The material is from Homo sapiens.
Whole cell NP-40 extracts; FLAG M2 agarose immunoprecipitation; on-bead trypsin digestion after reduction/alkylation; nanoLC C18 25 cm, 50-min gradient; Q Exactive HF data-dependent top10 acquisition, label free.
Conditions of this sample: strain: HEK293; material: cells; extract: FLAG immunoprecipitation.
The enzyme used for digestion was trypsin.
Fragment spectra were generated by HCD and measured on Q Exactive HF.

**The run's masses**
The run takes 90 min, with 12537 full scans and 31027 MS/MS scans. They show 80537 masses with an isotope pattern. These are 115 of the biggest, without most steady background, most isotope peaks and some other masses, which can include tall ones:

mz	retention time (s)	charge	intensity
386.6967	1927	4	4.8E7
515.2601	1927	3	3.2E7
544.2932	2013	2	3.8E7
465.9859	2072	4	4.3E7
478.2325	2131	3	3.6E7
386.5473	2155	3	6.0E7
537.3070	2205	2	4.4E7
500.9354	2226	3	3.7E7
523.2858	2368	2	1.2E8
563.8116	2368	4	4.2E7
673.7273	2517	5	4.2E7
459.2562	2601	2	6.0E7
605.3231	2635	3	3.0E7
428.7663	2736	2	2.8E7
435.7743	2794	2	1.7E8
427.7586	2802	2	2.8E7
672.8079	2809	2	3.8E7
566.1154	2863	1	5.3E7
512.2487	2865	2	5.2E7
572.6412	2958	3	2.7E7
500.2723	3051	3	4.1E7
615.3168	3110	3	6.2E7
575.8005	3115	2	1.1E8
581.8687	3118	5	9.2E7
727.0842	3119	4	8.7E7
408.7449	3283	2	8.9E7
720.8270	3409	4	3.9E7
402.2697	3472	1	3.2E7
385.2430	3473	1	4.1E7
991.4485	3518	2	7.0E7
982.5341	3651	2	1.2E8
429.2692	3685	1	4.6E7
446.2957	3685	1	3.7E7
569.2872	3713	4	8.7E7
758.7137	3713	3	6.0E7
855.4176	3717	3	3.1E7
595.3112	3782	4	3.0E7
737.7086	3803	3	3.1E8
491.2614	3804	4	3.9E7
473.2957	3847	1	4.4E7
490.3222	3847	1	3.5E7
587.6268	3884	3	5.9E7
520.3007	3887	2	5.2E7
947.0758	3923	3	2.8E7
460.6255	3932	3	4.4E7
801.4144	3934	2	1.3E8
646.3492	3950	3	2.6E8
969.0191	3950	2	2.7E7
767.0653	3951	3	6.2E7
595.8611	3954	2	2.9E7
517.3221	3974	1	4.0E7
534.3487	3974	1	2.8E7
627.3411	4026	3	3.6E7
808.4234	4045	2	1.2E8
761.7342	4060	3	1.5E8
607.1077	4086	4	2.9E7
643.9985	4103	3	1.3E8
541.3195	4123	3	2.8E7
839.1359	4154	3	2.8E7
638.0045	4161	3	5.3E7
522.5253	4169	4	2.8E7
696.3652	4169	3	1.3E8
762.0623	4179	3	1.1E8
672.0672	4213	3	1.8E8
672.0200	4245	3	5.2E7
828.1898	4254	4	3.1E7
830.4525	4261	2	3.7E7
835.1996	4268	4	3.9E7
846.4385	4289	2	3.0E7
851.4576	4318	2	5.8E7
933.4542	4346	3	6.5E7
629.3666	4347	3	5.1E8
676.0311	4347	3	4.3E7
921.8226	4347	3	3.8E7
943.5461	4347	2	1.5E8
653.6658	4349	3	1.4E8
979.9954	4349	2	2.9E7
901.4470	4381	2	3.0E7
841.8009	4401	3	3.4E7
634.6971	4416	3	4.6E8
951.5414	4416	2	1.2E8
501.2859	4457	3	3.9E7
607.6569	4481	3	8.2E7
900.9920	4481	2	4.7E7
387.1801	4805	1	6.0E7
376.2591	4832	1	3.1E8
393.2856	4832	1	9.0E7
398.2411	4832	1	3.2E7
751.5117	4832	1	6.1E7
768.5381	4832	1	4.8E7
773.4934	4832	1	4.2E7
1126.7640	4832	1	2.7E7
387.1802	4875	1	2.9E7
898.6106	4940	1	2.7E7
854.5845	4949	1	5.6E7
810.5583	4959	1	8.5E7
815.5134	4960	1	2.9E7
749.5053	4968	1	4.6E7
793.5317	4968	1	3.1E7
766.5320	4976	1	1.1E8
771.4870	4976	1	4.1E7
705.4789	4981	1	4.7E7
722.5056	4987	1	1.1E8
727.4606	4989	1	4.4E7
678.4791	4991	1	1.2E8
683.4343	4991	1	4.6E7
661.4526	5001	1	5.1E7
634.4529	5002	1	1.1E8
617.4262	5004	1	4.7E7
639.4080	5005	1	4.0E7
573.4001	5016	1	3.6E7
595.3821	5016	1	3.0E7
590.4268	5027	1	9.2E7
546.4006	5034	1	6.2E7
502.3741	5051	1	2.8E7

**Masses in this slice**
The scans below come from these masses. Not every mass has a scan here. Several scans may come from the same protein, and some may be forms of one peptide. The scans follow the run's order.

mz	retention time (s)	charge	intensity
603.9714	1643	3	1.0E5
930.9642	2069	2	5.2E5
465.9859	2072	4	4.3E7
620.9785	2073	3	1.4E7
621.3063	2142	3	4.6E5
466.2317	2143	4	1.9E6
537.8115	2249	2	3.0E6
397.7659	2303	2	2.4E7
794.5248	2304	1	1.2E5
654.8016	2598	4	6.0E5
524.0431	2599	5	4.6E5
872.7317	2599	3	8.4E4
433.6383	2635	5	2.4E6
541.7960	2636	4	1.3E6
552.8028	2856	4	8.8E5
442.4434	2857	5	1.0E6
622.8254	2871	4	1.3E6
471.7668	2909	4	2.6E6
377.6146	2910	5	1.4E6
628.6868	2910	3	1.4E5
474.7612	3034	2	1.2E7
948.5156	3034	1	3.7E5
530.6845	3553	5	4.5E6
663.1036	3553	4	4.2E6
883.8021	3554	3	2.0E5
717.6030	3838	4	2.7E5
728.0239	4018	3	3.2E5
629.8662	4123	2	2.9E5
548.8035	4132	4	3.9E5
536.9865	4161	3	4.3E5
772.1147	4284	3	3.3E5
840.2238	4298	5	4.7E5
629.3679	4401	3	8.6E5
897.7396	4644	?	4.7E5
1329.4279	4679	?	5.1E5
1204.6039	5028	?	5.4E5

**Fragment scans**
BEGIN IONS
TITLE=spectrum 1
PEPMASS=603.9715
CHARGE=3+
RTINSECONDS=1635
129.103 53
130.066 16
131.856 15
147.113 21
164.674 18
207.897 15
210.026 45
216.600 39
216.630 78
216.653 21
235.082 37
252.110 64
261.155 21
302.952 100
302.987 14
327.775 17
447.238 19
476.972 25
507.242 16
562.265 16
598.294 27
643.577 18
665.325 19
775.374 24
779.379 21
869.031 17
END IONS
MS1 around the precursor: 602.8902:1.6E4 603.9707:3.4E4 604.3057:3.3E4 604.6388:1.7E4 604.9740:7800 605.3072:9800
What each peak is: 147.113 -> y1 +K | 261.155 -> y2 +N | 447.238 -> y3 +W | 562.265 -> y4 +D | 775.374 -> y6 +NV | 252.110 -> b2 +NH | 779.379 -> b7 | 129.103 -> y1-H2O | 235.082 -> b2-NH3 | 598.294 -> precursor-NH3+++
Peptide call: NHGKLDNKQNVDWNK
Conf.: high, 99%
Not ruled out: none in contention

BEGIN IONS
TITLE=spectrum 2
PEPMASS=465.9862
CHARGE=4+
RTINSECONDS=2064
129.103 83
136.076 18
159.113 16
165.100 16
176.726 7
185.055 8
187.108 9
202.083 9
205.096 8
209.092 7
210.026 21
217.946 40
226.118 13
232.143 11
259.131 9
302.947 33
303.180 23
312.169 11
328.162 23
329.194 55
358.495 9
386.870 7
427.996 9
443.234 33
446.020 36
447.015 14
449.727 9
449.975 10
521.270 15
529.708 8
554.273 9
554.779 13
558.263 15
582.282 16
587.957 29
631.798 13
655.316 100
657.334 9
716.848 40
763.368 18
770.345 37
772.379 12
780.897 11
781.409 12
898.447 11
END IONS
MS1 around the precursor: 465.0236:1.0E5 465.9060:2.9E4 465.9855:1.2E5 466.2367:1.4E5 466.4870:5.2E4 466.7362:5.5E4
What each peak is: 232.143 -> y2 +GR | 329.194 -> y3 +P | 165.100 -> y3++ | 443.234 -> y4 +N | 558.263 -> y5 +D | 655.316 -> y6 +P | 328.162 -> y6++ | 770.345 -> y7 +D | 898.447 -> y8 +K | 449.727 -> y8++ | 631.798 -> y11++ +NSY | 716.848 -> y13++ +GL | 780.897 -> y14++ +K | 587.957 -> y16+++ +SN | 187.108 -> b2 +VS | 312.169 -> y3-NH3 | 772.379 -> y14-NH3++ | 159.113 -> a2 | 202.083 -> SN internal | 136.076 -> imm. Y
Peptide call: VSNKGLNSYKDPDNPGR
Conf.: high, 99%
Not ruled out: none in contention

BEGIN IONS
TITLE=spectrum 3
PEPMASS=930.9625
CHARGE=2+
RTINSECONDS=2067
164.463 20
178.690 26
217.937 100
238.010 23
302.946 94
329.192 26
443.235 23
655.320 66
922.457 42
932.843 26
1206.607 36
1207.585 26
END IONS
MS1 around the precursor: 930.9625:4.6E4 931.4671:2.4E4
Same neutral mass as scan 2, at another charge and at about the same time. Shared peaks include that scan's y3, y4 and y6.
What each peak is: 329.192 -> y3 +PGR | 443.235 -> y4 +N | 655.320 -> y6 +PD | 1206.607 -> b11 | 922.457 -> precursor-NH3++
Peptide call: VSNKGLNSYKDPDNPGR
Conf.: low, 60%
Not ruled out: none in contention

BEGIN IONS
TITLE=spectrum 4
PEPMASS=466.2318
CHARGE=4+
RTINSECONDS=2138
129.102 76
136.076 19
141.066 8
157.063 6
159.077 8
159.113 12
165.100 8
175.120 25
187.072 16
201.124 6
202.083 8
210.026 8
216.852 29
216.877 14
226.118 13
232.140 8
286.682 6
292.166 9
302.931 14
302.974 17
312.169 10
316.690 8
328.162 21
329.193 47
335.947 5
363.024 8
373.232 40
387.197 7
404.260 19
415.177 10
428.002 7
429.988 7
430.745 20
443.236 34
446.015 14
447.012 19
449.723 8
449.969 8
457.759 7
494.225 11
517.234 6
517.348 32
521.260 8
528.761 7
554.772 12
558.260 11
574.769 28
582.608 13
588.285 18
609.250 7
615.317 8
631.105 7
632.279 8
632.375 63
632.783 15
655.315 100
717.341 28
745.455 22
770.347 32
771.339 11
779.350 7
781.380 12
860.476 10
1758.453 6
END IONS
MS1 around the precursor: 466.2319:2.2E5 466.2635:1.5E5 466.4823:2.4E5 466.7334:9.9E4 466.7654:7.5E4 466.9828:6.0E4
Compared with scan 2, the neutral mass is about 0.98 Da heavier. Shared peaks include scan 2's y3, y3++, y4, y5, y6, y6++, y7 and y8++. Moved by the same mass, divided by the ion's charge: scan 2's y11++ to 632.279, y13++ to 717.341, y14++ to 781.380, y16+++ to 588.285.
What each peak is: 175.120 -> y1 +R | 232.140 -> y2 +G | 329.193 -> y3 +P | 165.100 -> y3++ | 443.236 -> y4 +N | 558.260 -> y5 +D | 655.315 -> y6 +P | 328.162 -> y6++ | 770.347 -> y7 +D | 449.723 -> y8++ +K | 574.769 -> y10++ +SY | 632.279 -> y11++ +N[+0.9840] | 717.341 -> y13++ +GL | 781.380 -> y14++ +K | 521.260 -> y14+++ | 588.285 -> y16+++ +SN | 312.169 -> y3-NH3 | 159.113 -> a2 | 202.083 -> SN internal | 292.166 -> YK internal | 387.197 -> SNKG internal | 494.225 -> N[+0.9840]SYK internal | 136.076 -> imm. Y
Peptide call: VSNKGLN[+0.9840]SYKDPDNPGR
Conf.: high, 98%
Not ruled out: none in contention

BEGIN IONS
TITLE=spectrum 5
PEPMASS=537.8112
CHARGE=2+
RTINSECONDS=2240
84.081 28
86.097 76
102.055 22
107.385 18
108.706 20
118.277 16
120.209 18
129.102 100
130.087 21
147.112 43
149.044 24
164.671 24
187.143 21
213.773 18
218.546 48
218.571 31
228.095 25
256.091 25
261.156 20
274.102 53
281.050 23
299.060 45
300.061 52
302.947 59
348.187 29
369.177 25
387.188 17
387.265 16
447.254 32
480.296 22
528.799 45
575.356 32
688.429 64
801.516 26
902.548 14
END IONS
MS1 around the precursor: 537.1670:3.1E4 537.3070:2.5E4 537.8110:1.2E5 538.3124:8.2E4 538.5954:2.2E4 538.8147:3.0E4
What each peak is: 147.112 -> y1 +K | 261.156 -> y2 +N | 348.187 -> y3 +S | 447.254 -> y4 +V | 575.356 -> y5 +K | 688.429 -> y6 +L | 801.516 -> y7 +I | 480.296 -> y9++ +GT | 274.102 -> b3 +DGT | 387.188 -> b4 +I | 129.102 -> y1-H2O | 130.087 -> y1-NH3 | 256.091 -> b3-H2O | 369.177 -> b4-H2O | 528.799 -> precursor-H2O++ | 84.081 -> imm. K-NH3 | 86.097 -> imm. L/I
Peptide call: DGTILKVSNK
Conf.: high, 99%
Not ruled out: none in contention

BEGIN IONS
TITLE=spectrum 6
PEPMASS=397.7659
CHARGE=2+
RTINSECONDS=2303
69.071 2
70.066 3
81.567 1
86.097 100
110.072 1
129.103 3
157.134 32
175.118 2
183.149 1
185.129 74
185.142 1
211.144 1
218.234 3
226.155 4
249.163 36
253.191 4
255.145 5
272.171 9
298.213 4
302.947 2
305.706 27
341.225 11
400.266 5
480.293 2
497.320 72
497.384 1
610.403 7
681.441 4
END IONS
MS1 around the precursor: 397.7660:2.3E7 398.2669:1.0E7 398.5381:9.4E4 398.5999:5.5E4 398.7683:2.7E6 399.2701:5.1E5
What each peak is: 175.118 -> y1 +R | 272.171 -> y2 +P | 400.266 -> y3 +K | 497.320 -> y4 +P | 249.163 -> y4++ | 610.403 -> y5 +L | 305.706 -> y5++ | 681.441 -> y6 +A | 341.225 -> y6++ | 185.129 -> b2 +IA | 298.213 -> b3 +L | 255.145 -> y2-NH3 | 480.293 -> y4-NH3 | 157.134 -> a2 | 183.149 -> LP-CO internal | 211.144 -> LP internal | 226.155 -> PK internal | 70.066 -> imm. P | 86.097 -> imm. L/I
Peptide call: IALPKPR
Conf.: high, 99%
Not ruled out: none in contention

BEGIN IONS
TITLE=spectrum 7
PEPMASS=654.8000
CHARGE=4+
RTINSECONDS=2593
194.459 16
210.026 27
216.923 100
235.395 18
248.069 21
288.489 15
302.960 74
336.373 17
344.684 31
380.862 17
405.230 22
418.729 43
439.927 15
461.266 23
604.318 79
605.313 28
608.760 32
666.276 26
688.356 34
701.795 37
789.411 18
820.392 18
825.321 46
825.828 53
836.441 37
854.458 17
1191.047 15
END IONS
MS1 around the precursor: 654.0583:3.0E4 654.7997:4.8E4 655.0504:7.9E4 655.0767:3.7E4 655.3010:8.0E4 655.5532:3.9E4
What each peak is: 604.318 -> y5 | 608.760 -> y11++ | 666.276 -> y12++ +D | 701.795 -> y13++ +A | 825.321 -> y15++ +SC[+57.0215] | 854.458 -> b7 | 836.441 -> b7-H2O | 418.729 -> b7-H2O++ | 825.828 -> y15++ isotope
Peptide call: EKKPEELISC[+57.0215]ADC[+57.0215]GNSGHPSC[+57.0215]LK
Conf.: fairly high, 90%
Not ruled out: none in contention

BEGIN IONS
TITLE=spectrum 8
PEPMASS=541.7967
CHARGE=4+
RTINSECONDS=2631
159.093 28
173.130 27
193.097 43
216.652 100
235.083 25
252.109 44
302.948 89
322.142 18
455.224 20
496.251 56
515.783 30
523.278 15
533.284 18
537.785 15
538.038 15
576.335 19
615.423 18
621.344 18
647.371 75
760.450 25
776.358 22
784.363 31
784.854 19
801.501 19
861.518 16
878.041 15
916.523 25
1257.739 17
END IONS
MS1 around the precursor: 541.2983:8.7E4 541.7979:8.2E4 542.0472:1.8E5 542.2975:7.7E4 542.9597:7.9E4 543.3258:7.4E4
Relative to scan 1, the neutral mass is about 354.27 Da heavier. The peaks in common include that scan's b2. Moved by the same mass: scan 1's y2 to 615.423 (y5 here), y3 to 801.501 (y6 here), y4 to 916.523 (y7 here).
What each peak is: 615.423 -> y5 | 801.501 -> y6 +W | 916.523 -> y7 +D | 252.109 -> b2 +NH | 455.224 -> b12+++ | 235.083 -> b2-NH3 | 533.284 -> b5-NH3 | 159.093 -> imm. W
Peptide call: NHGKLDNKQNVDWNKLIK
Conf.: low, 60%
Not ruled out: none in contention

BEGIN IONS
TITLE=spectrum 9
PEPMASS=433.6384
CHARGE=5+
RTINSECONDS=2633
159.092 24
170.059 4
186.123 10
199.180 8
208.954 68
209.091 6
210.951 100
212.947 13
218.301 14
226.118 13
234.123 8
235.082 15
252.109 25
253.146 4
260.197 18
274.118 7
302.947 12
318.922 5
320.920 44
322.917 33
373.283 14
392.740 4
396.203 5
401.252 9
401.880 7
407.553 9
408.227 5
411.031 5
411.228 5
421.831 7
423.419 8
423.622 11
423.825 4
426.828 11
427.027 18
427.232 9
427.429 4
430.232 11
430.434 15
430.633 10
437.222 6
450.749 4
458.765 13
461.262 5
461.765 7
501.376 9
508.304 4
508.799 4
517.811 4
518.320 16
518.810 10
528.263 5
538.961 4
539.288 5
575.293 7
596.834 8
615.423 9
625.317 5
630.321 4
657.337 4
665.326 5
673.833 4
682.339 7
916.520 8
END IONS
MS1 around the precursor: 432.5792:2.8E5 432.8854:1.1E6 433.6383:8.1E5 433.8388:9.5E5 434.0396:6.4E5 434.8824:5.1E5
Compared with scan 1, the neutral mass is about 354.26 Da heavier. Recurring here: scan 1's b2. Shifted by that mass: scan 1's y1 to 501.376 (y4 here), y2 to 615.423 (y5 here), y4 to 916.520 (y7 here).
What each peak is: 260.197 -> y2 +IK | 373.283 -> y3 +L | 501.376 -> y4 +K | 615.423 -> y5 +N | 401.252 -> y6++ +W | 916.520 -> y7 +D | 458.765 -> y7++ | 508.304 -> y8++ +V | 538.961 -> y13+++ | 252.109 -> b2 +NH | 437.222 -> b4 +GK | 665.326 -> b6 +LD | 575.293 -> b10++ | 682.339 -> b12++ +VD | 392.740 -> y6-NH3++ | 235.082 -> b2-NH3 | 673.833 -> b12-NH3++ | 430.232 -> precursor-NH3^5 | 159.092 -> imm. W | 430.434 -> precursor-NH3^5 isotope | 430.633 -> precursor-NH3^5 2nd isotope
Peptide call: NHGKLDNKQNVDWNKLIK
Conf.: high, 99%
Not ruled out: none in contention

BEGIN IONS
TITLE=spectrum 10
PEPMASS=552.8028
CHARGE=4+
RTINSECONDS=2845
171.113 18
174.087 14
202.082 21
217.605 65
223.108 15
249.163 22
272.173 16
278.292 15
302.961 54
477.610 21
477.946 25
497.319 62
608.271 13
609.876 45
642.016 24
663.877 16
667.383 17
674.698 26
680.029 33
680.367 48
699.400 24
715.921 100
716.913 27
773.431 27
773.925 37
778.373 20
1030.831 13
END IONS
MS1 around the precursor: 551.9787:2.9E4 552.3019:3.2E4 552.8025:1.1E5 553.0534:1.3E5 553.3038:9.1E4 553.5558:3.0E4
Against scan 6, the neutral mass is about 1413.66 Da heavier. Recurring here: scan 6's y2, y4 and y4++.
What each peak is: 272.173 -> y2 +PR | 497.319 -> y4 +PK | 249.163 -> y4++ | 609.876 -> y11++ | 667.383 -> y12++ +D | 715.921 -> y13++ +P | 477.610 -> y13+++ | 773.431 -> y14++ +D | 642.016 -> y17+++ +SYK | 680.029 -> y18+++ +N | 171.113 -> b2 +GL | 778.373 -> b7 | 174.087 -> NS-CO internal | 202.082 -> NS internal | 477.946 -> y13+++ isotope | 680.367 -> y18+++ isotope
Peptide call: GLNSYKDPDNPGRIALPKPR
Conf.: fairly high, 90%
Not ruled out: none in contention

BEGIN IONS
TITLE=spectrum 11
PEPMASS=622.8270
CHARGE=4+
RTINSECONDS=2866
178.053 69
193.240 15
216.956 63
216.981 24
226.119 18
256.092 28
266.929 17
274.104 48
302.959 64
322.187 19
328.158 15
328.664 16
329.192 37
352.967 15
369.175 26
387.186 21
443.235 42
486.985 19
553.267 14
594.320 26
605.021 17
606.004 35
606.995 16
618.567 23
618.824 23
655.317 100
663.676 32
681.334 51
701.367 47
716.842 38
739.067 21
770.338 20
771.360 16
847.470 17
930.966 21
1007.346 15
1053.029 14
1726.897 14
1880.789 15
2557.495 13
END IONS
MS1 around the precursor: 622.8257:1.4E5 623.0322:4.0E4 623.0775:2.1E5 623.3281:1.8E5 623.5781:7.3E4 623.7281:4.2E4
Relative to scan 2, this peptide measures about 627.36 Da heavier. The peaks in common include scan 2's y3, y4, y6, y6++, y7 and y13++.
What each peak is: 329.192 -> y3 +PGR | 443.235 -> y4 +N | 655.317 -> y6 +PD | 328.158 -> y6++ | 770.338 -> y7 +D | 716.842 -> y13++ | 930.966 -> y17++ | 663.676 -> y18+++ +K | 701.367 -> y19+++ +L | 739.067 -> y20+++ +I | 274.104 -> b3 +DGT | 387.186 -> b4 +I | 256.092 -> b3-H2O | 369.175 -> b4-H2O | 618.567 -> precursor-NH3++++
Peptide call: DGTILKVSNKGLNSYKDPDNPGR
Conf.: fairly high, 90%
Not ruled out: none in contention

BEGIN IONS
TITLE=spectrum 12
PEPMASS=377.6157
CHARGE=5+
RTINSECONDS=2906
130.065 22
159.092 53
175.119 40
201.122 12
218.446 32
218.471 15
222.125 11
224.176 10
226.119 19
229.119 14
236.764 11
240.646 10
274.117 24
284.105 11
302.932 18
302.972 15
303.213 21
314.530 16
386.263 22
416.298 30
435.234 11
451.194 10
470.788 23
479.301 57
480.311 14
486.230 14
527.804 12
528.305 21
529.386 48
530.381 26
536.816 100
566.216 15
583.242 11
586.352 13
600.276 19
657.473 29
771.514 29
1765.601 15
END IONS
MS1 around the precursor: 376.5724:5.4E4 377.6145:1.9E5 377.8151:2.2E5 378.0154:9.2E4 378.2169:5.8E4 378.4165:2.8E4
What each peak is: 175.119 -> y1 +R | 303.213 -> y2 +K | 416.298 -> y3 +I | 529.386 -> y4 +L | 657.473 -> y5 +K | 771.514 -> y6 +N | 386.263 -> y6++ | 479.301 -> y7++ +W | 536.816 -> y8++ +D | 586.352 -> y9++ +V | 229.119 -> b2 +LD | 470.788 -> y7-NH3++ | 527.804 -> y8-H2O++ | 528.305 -> y8-NH3++ | 201.122 -> a2 | 486.230 -> DNKQ internal | 159.092 -> imm. W
Peptide call: LDNKQNVDWNKLIKR
Conf.: high, 99%
Not ruled out: none in contention

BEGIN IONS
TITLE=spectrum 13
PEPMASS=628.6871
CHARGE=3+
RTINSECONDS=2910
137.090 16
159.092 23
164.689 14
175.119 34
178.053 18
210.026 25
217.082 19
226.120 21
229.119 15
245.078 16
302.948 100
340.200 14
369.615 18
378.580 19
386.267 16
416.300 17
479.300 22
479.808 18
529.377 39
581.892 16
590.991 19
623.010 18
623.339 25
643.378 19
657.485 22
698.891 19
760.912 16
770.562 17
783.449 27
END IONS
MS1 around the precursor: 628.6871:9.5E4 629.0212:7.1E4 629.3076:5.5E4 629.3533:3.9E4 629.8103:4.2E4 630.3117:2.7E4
The same neutral mass as scan 12, at another charge and at about the same time. Recurring here: that scan's b2, y1, y3, y4, y5, y6++ and y7++.
What each peak is: 175.119 -> y1 +R | 416.300 -> y3 +IK | 529.377 -> y4 +L | 657.485 -> y5 +K | 386.267 -> y6++ +N | 479.300 -> y7++ +W | 643.378 -> y10++ +NVD | 590.991 -> y14+++ | 229.119 -> b2 +LD | 698.891 -> y11-NH3++ | 623.010 -> precursor-NH3+++ | 159.092 -> imm. W | 623.339 -> precursor-NH3+++ isotope
Peptide call: LDNKQNVDWNKLIKR
Conf.: high, 99%
Not ruled out: none in contention

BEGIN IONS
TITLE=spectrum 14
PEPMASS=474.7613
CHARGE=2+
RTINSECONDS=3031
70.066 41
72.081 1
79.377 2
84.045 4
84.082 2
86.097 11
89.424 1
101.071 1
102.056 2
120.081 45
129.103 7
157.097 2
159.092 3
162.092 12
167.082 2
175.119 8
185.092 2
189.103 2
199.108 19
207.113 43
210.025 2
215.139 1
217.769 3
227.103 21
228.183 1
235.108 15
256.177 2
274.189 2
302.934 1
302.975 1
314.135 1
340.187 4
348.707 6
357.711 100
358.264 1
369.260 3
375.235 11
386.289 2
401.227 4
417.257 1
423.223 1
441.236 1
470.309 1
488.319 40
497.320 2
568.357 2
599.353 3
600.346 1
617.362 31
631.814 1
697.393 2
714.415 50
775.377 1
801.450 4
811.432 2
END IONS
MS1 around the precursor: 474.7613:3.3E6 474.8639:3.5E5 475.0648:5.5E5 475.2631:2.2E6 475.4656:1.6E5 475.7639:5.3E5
What each peak is: 175.119 -> y1 +R | 274.189 -> y2 +V | 375.235 -> y3 +T | 488.319 -> y4 +L | 617.362 -> y5 +E | 714.415 -> y6 +P | 357.711 -> y6++ | 801.450 -> y7 +S | 401.227 -> y7++ | 235.108 -> b2 +FS | 256.177 -> y2-H2O | 470.309 -> y4-H2O | 599.353 -> y5-H2O | 697.393 -> y6-NH3 | 348.707 -> y6-H2O++ | 207.113 -> a2 | 157.097 -> SP-CO internal | 167.082 -> SP-H2O internal | 185.092 -> SP internal | 199.108 -> PE-CO internal | 215.139 -> LT internal | 227.103 -> PE internal | 314.135 -> SPE internal | 340.187 -> PEL internal | 441.236 -> PELT internal | 70.066 -> imm. P | 72.081 -> imm. V | 84.045 -> imm. E-H2O | 86.097 -> imm. L/I | 102.056 -> imm. E | 120.081 -> imm. F
Peptide call: FSPELTVR
Conf.: high, 99%
Not ruled out: none in contention

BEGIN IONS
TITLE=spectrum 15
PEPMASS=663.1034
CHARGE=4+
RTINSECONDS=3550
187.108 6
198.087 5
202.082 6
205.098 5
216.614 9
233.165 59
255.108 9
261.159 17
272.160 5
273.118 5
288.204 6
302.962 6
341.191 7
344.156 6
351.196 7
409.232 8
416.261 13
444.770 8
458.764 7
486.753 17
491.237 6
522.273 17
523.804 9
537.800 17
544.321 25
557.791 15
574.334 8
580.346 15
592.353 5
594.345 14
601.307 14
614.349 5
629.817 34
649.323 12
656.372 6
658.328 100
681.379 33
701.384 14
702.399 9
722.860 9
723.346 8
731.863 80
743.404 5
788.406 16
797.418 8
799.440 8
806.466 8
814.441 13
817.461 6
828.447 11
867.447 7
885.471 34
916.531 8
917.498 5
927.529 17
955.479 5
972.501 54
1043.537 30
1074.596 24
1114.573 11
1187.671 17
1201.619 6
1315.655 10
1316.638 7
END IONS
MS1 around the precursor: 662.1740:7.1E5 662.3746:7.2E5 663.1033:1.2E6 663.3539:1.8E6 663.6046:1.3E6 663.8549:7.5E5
What each peak is: 288.204 -> y2 +LR | 416.261 -> y3 +Q | 544.321 -> y4 +Q | 681.379 -> y5 +H | 341.191 -> y5++ | 828.447 -> y6 +F | 885.471 -> y7 +G | 972.501 -> y8 +S | 486.753 -> y8++ | 1043.537 -> y9 +A | 522.273 -> y9++ | 1114.573 -> y10 +A | 557.791 -> y10++ | 1201.619 -> y11 +S | 601.307 -> y11++ | 629.817 -> y12++ +G | 1315.655 -> y13 +G | 658.328 -> y13++ | 731.863 -> y14++ +F | 788.406 -> y15++ +L | 867.447 -> y17++ +SA | 261.159 -> b2 +FL | 574.334 -> b5 +KGQ | 817.461 -> b7 +KD | 409.232 -> b7++ | 916.531 -> b8 +V | 458.764 -> b8++ | 1074.596 -> b10 +SA | 537.800 -> b10++ | 1187.671 -> b11 +L | 594.345 -> b11++ | 955.479 -> y8-NH3 | 649.323 -> y13-H2O++ | 722.860 -> y14-H2O++ | 723.346 -> y14-NH3++ | 799.440 -> b7-H2O | 233.165 -> a2 | 187.108 -> VS internal | 202.082 -> GGS internal | 205.098 -> FG internal | 272.160 -> SAL internal | 273.118 -> GGSA internal
Peptide call: FLKGQKDVSALFGGSAASGFHQQLR
Conf.: high, 99%
Not ruled out: none in contention

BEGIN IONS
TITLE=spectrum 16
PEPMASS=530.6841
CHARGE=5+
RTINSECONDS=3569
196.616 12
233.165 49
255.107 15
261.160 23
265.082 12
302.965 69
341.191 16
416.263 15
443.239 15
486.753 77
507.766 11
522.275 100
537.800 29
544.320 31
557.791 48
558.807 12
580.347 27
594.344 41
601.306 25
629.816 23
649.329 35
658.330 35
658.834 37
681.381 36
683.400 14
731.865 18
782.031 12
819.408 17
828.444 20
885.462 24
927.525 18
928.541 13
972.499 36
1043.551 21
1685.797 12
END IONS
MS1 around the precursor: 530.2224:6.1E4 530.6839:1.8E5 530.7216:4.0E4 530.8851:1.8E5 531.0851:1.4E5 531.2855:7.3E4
Same neutral mass as scan 15, at another charge and at about the same time. Shared peaks include scan 15's y8++, y9, y9++, y10++, y11++, y12++, y13++ and y14++.
What each peak is: 416.263 -> y3 +QLR | 544.320 -> y4 +Q | 681.381 -> y5 +H | 341.191 -> y5++ | 828.444 -> y6 +F | 885.462 -> y7 +G | 443.239 -> y7++ | 972.499 -> y8 +S | 486.753 -> y8++ | 1043.551 -> y9 +A | 522.275 -> y9++ | 557.791 -> y10++ +A | 601.306 -> y11++ +S | 629.816 -> y12++ +G | 658.330 -> y13++ +G | 731.865 -> y14++ +F | 261.160 -> b2 +FL | 537.800 -> b10++ | 594.344 -> b11++ +L | 649.329 -> y13-H2O++ | 233.165 -> a2 | 658.834 -> y13++ isotope
Peptide call: FLKGQKDVSALFGGSAASGFHQQLR
Conf.: high, 99%
Not ruled out: none in contention

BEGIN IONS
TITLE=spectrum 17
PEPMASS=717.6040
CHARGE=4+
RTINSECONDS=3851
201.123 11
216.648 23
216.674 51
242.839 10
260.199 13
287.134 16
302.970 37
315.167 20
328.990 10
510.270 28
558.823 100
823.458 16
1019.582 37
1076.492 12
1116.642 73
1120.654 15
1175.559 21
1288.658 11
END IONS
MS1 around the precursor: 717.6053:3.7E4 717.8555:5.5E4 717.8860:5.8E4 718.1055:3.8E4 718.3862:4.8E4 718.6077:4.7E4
What each peak is: 510.270 -> y4 | 823.458 -> y7 +SLL | 1019.582 -> y9 +PV | 1116.642 -> y10 +P | 558.823 -> y10++ | 287.134 -> b3 +ATN | 1175.559 -> y21-NH3++ | 201.123 -> SL internal | 315.167 -> TNV internal
Peptide call: ATNVDGKESC[+57.0215]ESLSC[+57.0215]LPPVSLLPHEK
Conf.: low, 60%
Not ruled out: none in contention

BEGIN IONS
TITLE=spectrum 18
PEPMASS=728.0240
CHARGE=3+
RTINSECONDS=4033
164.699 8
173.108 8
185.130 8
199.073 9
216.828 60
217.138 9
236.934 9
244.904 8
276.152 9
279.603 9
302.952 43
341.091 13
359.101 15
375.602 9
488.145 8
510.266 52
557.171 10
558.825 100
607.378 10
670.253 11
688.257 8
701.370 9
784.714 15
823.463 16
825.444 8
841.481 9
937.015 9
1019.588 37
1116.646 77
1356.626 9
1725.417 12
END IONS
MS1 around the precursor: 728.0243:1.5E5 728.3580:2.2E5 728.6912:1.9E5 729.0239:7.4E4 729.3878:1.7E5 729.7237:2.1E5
What each peak is: 276.152 -> y2 +EK | 510.266 -> y4 +PH | 823.463 -> y7 +SLL | 1019.588 -> y9 +PV | 1116.646 -> y10 +P | 558.825 -> y10++ | 199.073 -> b2-H2O | 359.101 -> b3-H2O | 488.145 -> b4-H2O | 688.257 -> b6-H2O | 607.378 -> PPVSLL internal
Peptide call: ESC[+57.0215]ESLSC[+57.0215]LPPVSLLPHEK
Conf.: fairly high, 90%
Not ruled out: none in contention

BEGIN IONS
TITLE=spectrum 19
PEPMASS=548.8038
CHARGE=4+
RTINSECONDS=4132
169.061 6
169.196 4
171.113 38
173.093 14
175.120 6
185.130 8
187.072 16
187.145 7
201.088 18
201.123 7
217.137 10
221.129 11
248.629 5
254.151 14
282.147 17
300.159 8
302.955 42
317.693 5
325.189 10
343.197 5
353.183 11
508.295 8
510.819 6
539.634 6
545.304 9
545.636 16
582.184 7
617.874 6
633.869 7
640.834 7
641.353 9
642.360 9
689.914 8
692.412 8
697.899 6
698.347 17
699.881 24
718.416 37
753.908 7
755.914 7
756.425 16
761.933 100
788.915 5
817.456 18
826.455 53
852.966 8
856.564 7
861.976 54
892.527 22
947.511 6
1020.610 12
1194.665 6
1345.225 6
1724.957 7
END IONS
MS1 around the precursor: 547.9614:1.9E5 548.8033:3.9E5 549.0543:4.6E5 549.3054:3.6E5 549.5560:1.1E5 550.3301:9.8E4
What each peak is: 692.412 -> y5 | 892.527 -> y7 +SI | 1020.610 -> y8 +K | 510.819 -> y8++ | 617.874 -> y10++ +TL | 689.914 -> y12++ +GS | 718.416 -> y13++ +G | 761.933 -> y14++ +S | 508.295 -> y14+++ | 826.455 -> y15++ +E | 861.976 -> y16++ +A | 171.113 -> b2 +AV | 300.159 -> b3 +E | 817.456 -> y15-H2O++ | 852.966 -> y16-H2O++ | 282.147 -> b3-H2O | 169.061 -> EG-H2O internal | 173.093 -> AE-CO internal | 185.130 -> LA internal | 187.072 -> EG internal | 201.088 -> AE internal | 201.123 -> SI internal
Peptide call: AVEGLAESGGSTLKSIERFLK
Conf.: high, 99%
Not ruled out: none in contention

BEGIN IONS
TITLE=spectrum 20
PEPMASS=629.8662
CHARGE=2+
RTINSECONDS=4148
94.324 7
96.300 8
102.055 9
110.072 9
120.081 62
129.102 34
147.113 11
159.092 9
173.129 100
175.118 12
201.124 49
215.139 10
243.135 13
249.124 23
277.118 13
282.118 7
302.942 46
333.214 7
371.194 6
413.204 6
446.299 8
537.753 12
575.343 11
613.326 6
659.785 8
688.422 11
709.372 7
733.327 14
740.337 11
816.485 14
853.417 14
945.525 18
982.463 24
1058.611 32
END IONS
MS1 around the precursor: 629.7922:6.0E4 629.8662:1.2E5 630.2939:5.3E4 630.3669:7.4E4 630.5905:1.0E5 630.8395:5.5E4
What each peak is: 147.113 -> y1 +K | 333.214 -> y3 +SV | 446.299 -> y4 +L | 575.343 -> y5 +E | 688.422 -> y6 +L | 816.485 -> y7 +Q | 945.525 -> y8 +E | 1058.611 -> y9 +L | 201.124 -> b2 +TV | 129.102 -> y1-H2O | 173.129 -> a2 | 215.139 -> LE-CO internal | 243.135 -> LE internal | 371.194 -> LEQ internal | 102.055 -> imm. E
Peptide call: TVLEQLELSVK
Conf.: high, 99%
Not ruled out: none in contention

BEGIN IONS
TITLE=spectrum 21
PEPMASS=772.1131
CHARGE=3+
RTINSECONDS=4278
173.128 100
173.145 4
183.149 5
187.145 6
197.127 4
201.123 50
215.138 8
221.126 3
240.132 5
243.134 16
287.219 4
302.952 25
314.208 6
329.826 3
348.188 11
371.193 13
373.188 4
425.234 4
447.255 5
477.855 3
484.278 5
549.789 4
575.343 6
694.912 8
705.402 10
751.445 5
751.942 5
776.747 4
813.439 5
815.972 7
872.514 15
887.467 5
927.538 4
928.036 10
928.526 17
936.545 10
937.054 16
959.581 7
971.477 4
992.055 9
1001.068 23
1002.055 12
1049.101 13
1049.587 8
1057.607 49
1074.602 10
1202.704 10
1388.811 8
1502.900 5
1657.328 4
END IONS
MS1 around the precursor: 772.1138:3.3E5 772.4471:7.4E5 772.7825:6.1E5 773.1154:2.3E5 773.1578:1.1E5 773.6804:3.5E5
Compared with scan 20, the neutral mass is about 1055.60 Da heavier. The peaks in common include scan 20's b2. Shifted by that mass: that scan's y1 to 1202.704 (y11 here), y3 to 1388.811 (y13 here).
What each peak is: 348.188 -> y3 +SNK | 447.255 -> y4 +V | 575.343 -> y5 +K | 959.581 -> y9 | 1074.602 -> y10 +D | 1202.704 -> y11 +K | 1388.811 -> y13 +SV | 694.912 -> y13++ | 751.445 -> y14++ +L | 815.972 -> y15++ +E | 872.514 -> y16++ +L | 936.545 -> y17++ +Q | 1001.068 -> y18++ +E | 1057.607 -> y19++ +L | 705.402 -> y19+++ | 201.123 -> b2 +TV | 314.208 -> b3 +L | 813.439 -> b7 | 927.538 -> y17-H2O++ | 928.036 -> y17-NH3++ | 992.055 -> y18-H2O++ | 1049.101 -> y19-NH3++ | 425.234 -> b4-H2O | 173.128 -> a2 | 187.145 -> TI-CO internal | 197.127 -> TI-H2O internal | 215.138 -> TI internal | 243.134 -> LE internal | 371.193 -> LEQ internal | 484.278 -> LEQL internal | 751.942 -> y14++ isotope | 937.054 -> y17++ isotope
Peptide call: TVLEQLELSVKDGTILKVSNK
Conf.: high, 99%
Not ruled out: none in contention

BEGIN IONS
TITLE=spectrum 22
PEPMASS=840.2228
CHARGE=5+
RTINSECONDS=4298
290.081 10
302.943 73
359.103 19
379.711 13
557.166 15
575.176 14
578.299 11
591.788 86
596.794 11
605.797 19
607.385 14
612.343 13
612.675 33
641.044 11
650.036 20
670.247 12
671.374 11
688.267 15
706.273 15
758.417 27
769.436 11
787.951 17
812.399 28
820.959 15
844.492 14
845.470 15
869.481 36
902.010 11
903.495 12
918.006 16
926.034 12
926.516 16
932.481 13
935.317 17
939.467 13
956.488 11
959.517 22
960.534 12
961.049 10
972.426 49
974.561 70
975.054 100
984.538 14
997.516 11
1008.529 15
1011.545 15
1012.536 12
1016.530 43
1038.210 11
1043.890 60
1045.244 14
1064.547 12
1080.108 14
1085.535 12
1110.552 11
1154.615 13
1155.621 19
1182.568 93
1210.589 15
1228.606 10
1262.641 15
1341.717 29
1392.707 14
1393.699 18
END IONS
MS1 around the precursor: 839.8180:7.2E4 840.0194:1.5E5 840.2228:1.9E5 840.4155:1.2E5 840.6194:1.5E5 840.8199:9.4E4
What each peak is: 578.299 -> y5 | 812.399 -> y7 +SF | 972.426 -> y8 +C[+57.0215] | 1182.568 -> y10 +PI | 591.788 -> y10++ | 1392.707 -> y12 +PI | 1011.545 -> y27+++ | 1043.890 -> y28+++ +P | 706.273 -> b6 | 359.103 -> b3-H2O | 575.176 -> b5-H2O | 688.267 -> b6-H2O | 935.317 -> b8-H2O | 607.385 -> PPVSLL internal | 1393.699 -> y12 isotope
Peptide call: ESC[+57.0215]ESLSC[+57.0215]LPPVSLLPHEKDKPVAEPIPIC[+57.0215]SFC[+57.0215]LGTK picked at isotope +2
Conf.: fairly high, 90%
Not ruled out: none in contention

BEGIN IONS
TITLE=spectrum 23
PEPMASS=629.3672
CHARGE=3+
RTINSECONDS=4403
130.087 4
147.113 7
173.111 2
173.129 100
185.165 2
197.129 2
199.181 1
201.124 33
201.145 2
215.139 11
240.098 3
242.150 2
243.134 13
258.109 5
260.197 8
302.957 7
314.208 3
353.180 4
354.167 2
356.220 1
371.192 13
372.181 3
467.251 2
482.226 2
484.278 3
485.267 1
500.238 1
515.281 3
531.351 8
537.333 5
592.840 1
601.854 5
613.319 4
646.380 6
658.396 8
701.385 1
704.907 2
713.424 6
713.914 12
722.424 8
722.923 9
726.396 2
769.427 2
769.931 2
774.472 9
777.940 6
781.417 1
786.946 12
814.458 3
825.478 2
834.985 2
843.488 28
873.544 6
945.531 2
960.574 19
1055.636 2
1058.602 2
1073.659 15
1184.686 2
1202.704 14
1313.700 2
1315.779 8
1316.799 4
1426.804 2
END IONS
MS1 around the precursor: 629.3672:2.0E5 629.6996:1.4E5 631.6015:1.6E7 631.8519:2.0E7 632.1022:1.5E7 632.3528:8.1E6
Against scan 21, the neutral mass is about 428.24 Da lighter. Recurring here: scan 21's b2 and b3. Shifted by that mass, divided by the ion's charge: that scan's y9 to 531.351 (y5 here), y10 to 646.380 (y6 here), y11 to 774.472 (y7 here), y13 to 960.574 (y9 here), y14++ to 537.333 (y10++ here).
What each peak is: 147.113 -> y1 +K | 260.197 -> y2 +L | 531.351 -> y5 +GTI | 646.380 -> y6 +D | 774.472 -> y7 +K | 873.544 -> y8 +V | 960.574 -> y9 +S | 1073.659 -> y10 +L | 537.333 -> y10++ | 1202.704 -> y11 +E | 601.854 -> y11++ | 1315.779 -> y12 +L | 658.396 -> y12++ | 722.424 -> y13++ +Q | 786.946 -> y14++ +E | 843.488 -> y15++ +L | 201.124 -> b2 +TV | 314.208 -> b3 +L | 130.087 -> y1-NH3 | 1184.686 -> y11-H2O | 713.424 -> y13-H2O++ | 713.914 -> y13-NH3++ | 777.940 -> y14-H2O++ | 173.129 -> a2 | 197.129 -> TI-H2O internal | 215.139 -> TI internal | 240.098 -> EQ-H2O internal | 242.150 -> QL internal | 243.134 -> LE internal | 258.109 -> EQ internal | 353.180 -> LEQ-H2O internal | 356.220 -> LEL internal | 371.192 -> LEQ internal | 484.278 -> LEQL internal | 500.238 -> EQLE internal | 722.923 -> y13++ isotope
Peptide call: TVLEQLELSVKDGTILK
Conf.: high, 99%
Not ruled out: none in contention

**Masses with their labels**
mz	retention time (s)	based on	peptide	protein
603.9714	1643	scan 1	NHGKLDNKQNVDWNK	KAT6A
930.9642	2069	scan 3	VSNKGLNSYKDPDNPGR (uncertain)	KAT6A, if the peptide is right
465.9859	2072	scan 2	VSNKGLNSYKDPDNPGR	KAT6A
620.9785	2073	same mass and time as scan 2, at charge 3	VSNKGLNSYKDPDNPGR	KAT6A
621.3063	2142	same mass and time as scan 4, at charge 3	VSNKGLN[+0.9840]SYKDPDNPGR	KAT6A
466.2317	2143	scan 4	VSNKGLN[+0.9840]SYKDPDNPGR	KAT6A
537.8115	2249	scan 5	DGTILKVSNK	KAT6A
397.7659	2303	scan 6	IALPKPR	KAT6A
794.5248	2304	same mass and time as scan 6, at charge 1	IALPKPR	KAT6A
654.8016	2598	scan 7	EKKPEELISC[+57.0215]ADC[+57.0215]GNSGHPSC[+57.0215]LK	KAT6A
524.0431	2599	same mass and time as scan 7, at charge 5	EKKPEELISC[+57.0215]ADC[+57.0215]GNSGHPSC[+57.0215]LK	KAT6A
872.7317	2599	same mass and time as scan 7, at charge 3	EKKPEELISC[+57.0215]ADC[+57.0215]GNSGHPSC[+57.0215]LK	KAT6A
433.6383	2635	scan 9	NHGKLDNKQNVDWNKLIK	KAT6A
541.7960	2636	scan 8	NHGKLDNKQNVDWNKLIK (uncertain)	KAT6A, if the peptide is right
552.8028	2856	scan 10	GLNSYKDPDNPGRIALPKPR	KAT6A
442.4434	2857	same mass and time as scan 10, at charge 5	GLNSYKDPDNPGRIALPKPR	KAT6A
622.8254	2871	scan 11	DGTILKVSNKGLNSYKDPDNPGR	KAT6A
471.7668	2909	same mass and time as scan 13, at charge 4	LDNKQNVDWNKLIKR	KAT6A
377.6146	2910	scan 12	LDNKQNVDWNKLIKR	KAT6A
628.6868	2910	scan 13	LDNKQNVDWNKLIKR	KAT6A
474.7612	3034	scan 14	FSPELTVR	KAT6A
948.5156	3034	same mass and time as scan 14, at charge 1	FSPELTVR	KAT6A
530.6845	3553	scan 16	FLKGQKDVSALFGGSAASGFHQQLR	KAT6A
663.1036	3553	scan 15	FLKGQKDVSALFGGSAASGFHQQLR	KAT6A
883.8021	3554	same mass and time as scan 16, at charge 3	FLKGQKDVSALFGGSAASGFHQQLR	KAT6A
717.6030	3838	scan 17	ATNVDGKESC[+57.0215]ESLSC[+57.0215]LPPVSLLPHEK (uncertain)	KAT6A, if the peptide is right
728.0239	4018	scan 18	ESC[+57.0215]ESLSC[+57.0215]LPPVSLLPHEK	KAT6A
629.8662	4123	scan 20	TVLEQLELSVK	KAT6A
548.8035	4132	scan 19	AVEGLAESGGSTLKSIERFLK	KAT6A
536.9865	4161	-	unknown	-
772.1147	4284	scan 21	TVLEQLELSVKDGTILKVSNK	KAT6A
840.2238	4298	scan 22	ESC[+57.0215]ESLSC[+57.0215]LPPVSLLPHEKDKPVAEPIPIC[+57.0215]SFC[+57.0215]LGTK picked at isotope +2	KAT6A
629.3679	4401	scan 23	TVLEQLELSVKDGTILK	KAT6A
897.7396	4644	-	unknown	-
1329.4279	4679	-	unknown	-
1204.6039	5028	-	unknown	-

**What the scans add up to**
- Scans 1, 2, 4, 5, 6, 7, 9, 10, 11, 12, 13, 14, 15, 16, 18, 19, 20, 21, 22 and 23: 17 peptides of Histone acetyltransferase KAT6A (KAT6A, Q92794). These scans cover residues 46-148, 180-216 and 221-251 of its 2004 residues. Scans 3, 8 and 17 may belong here too.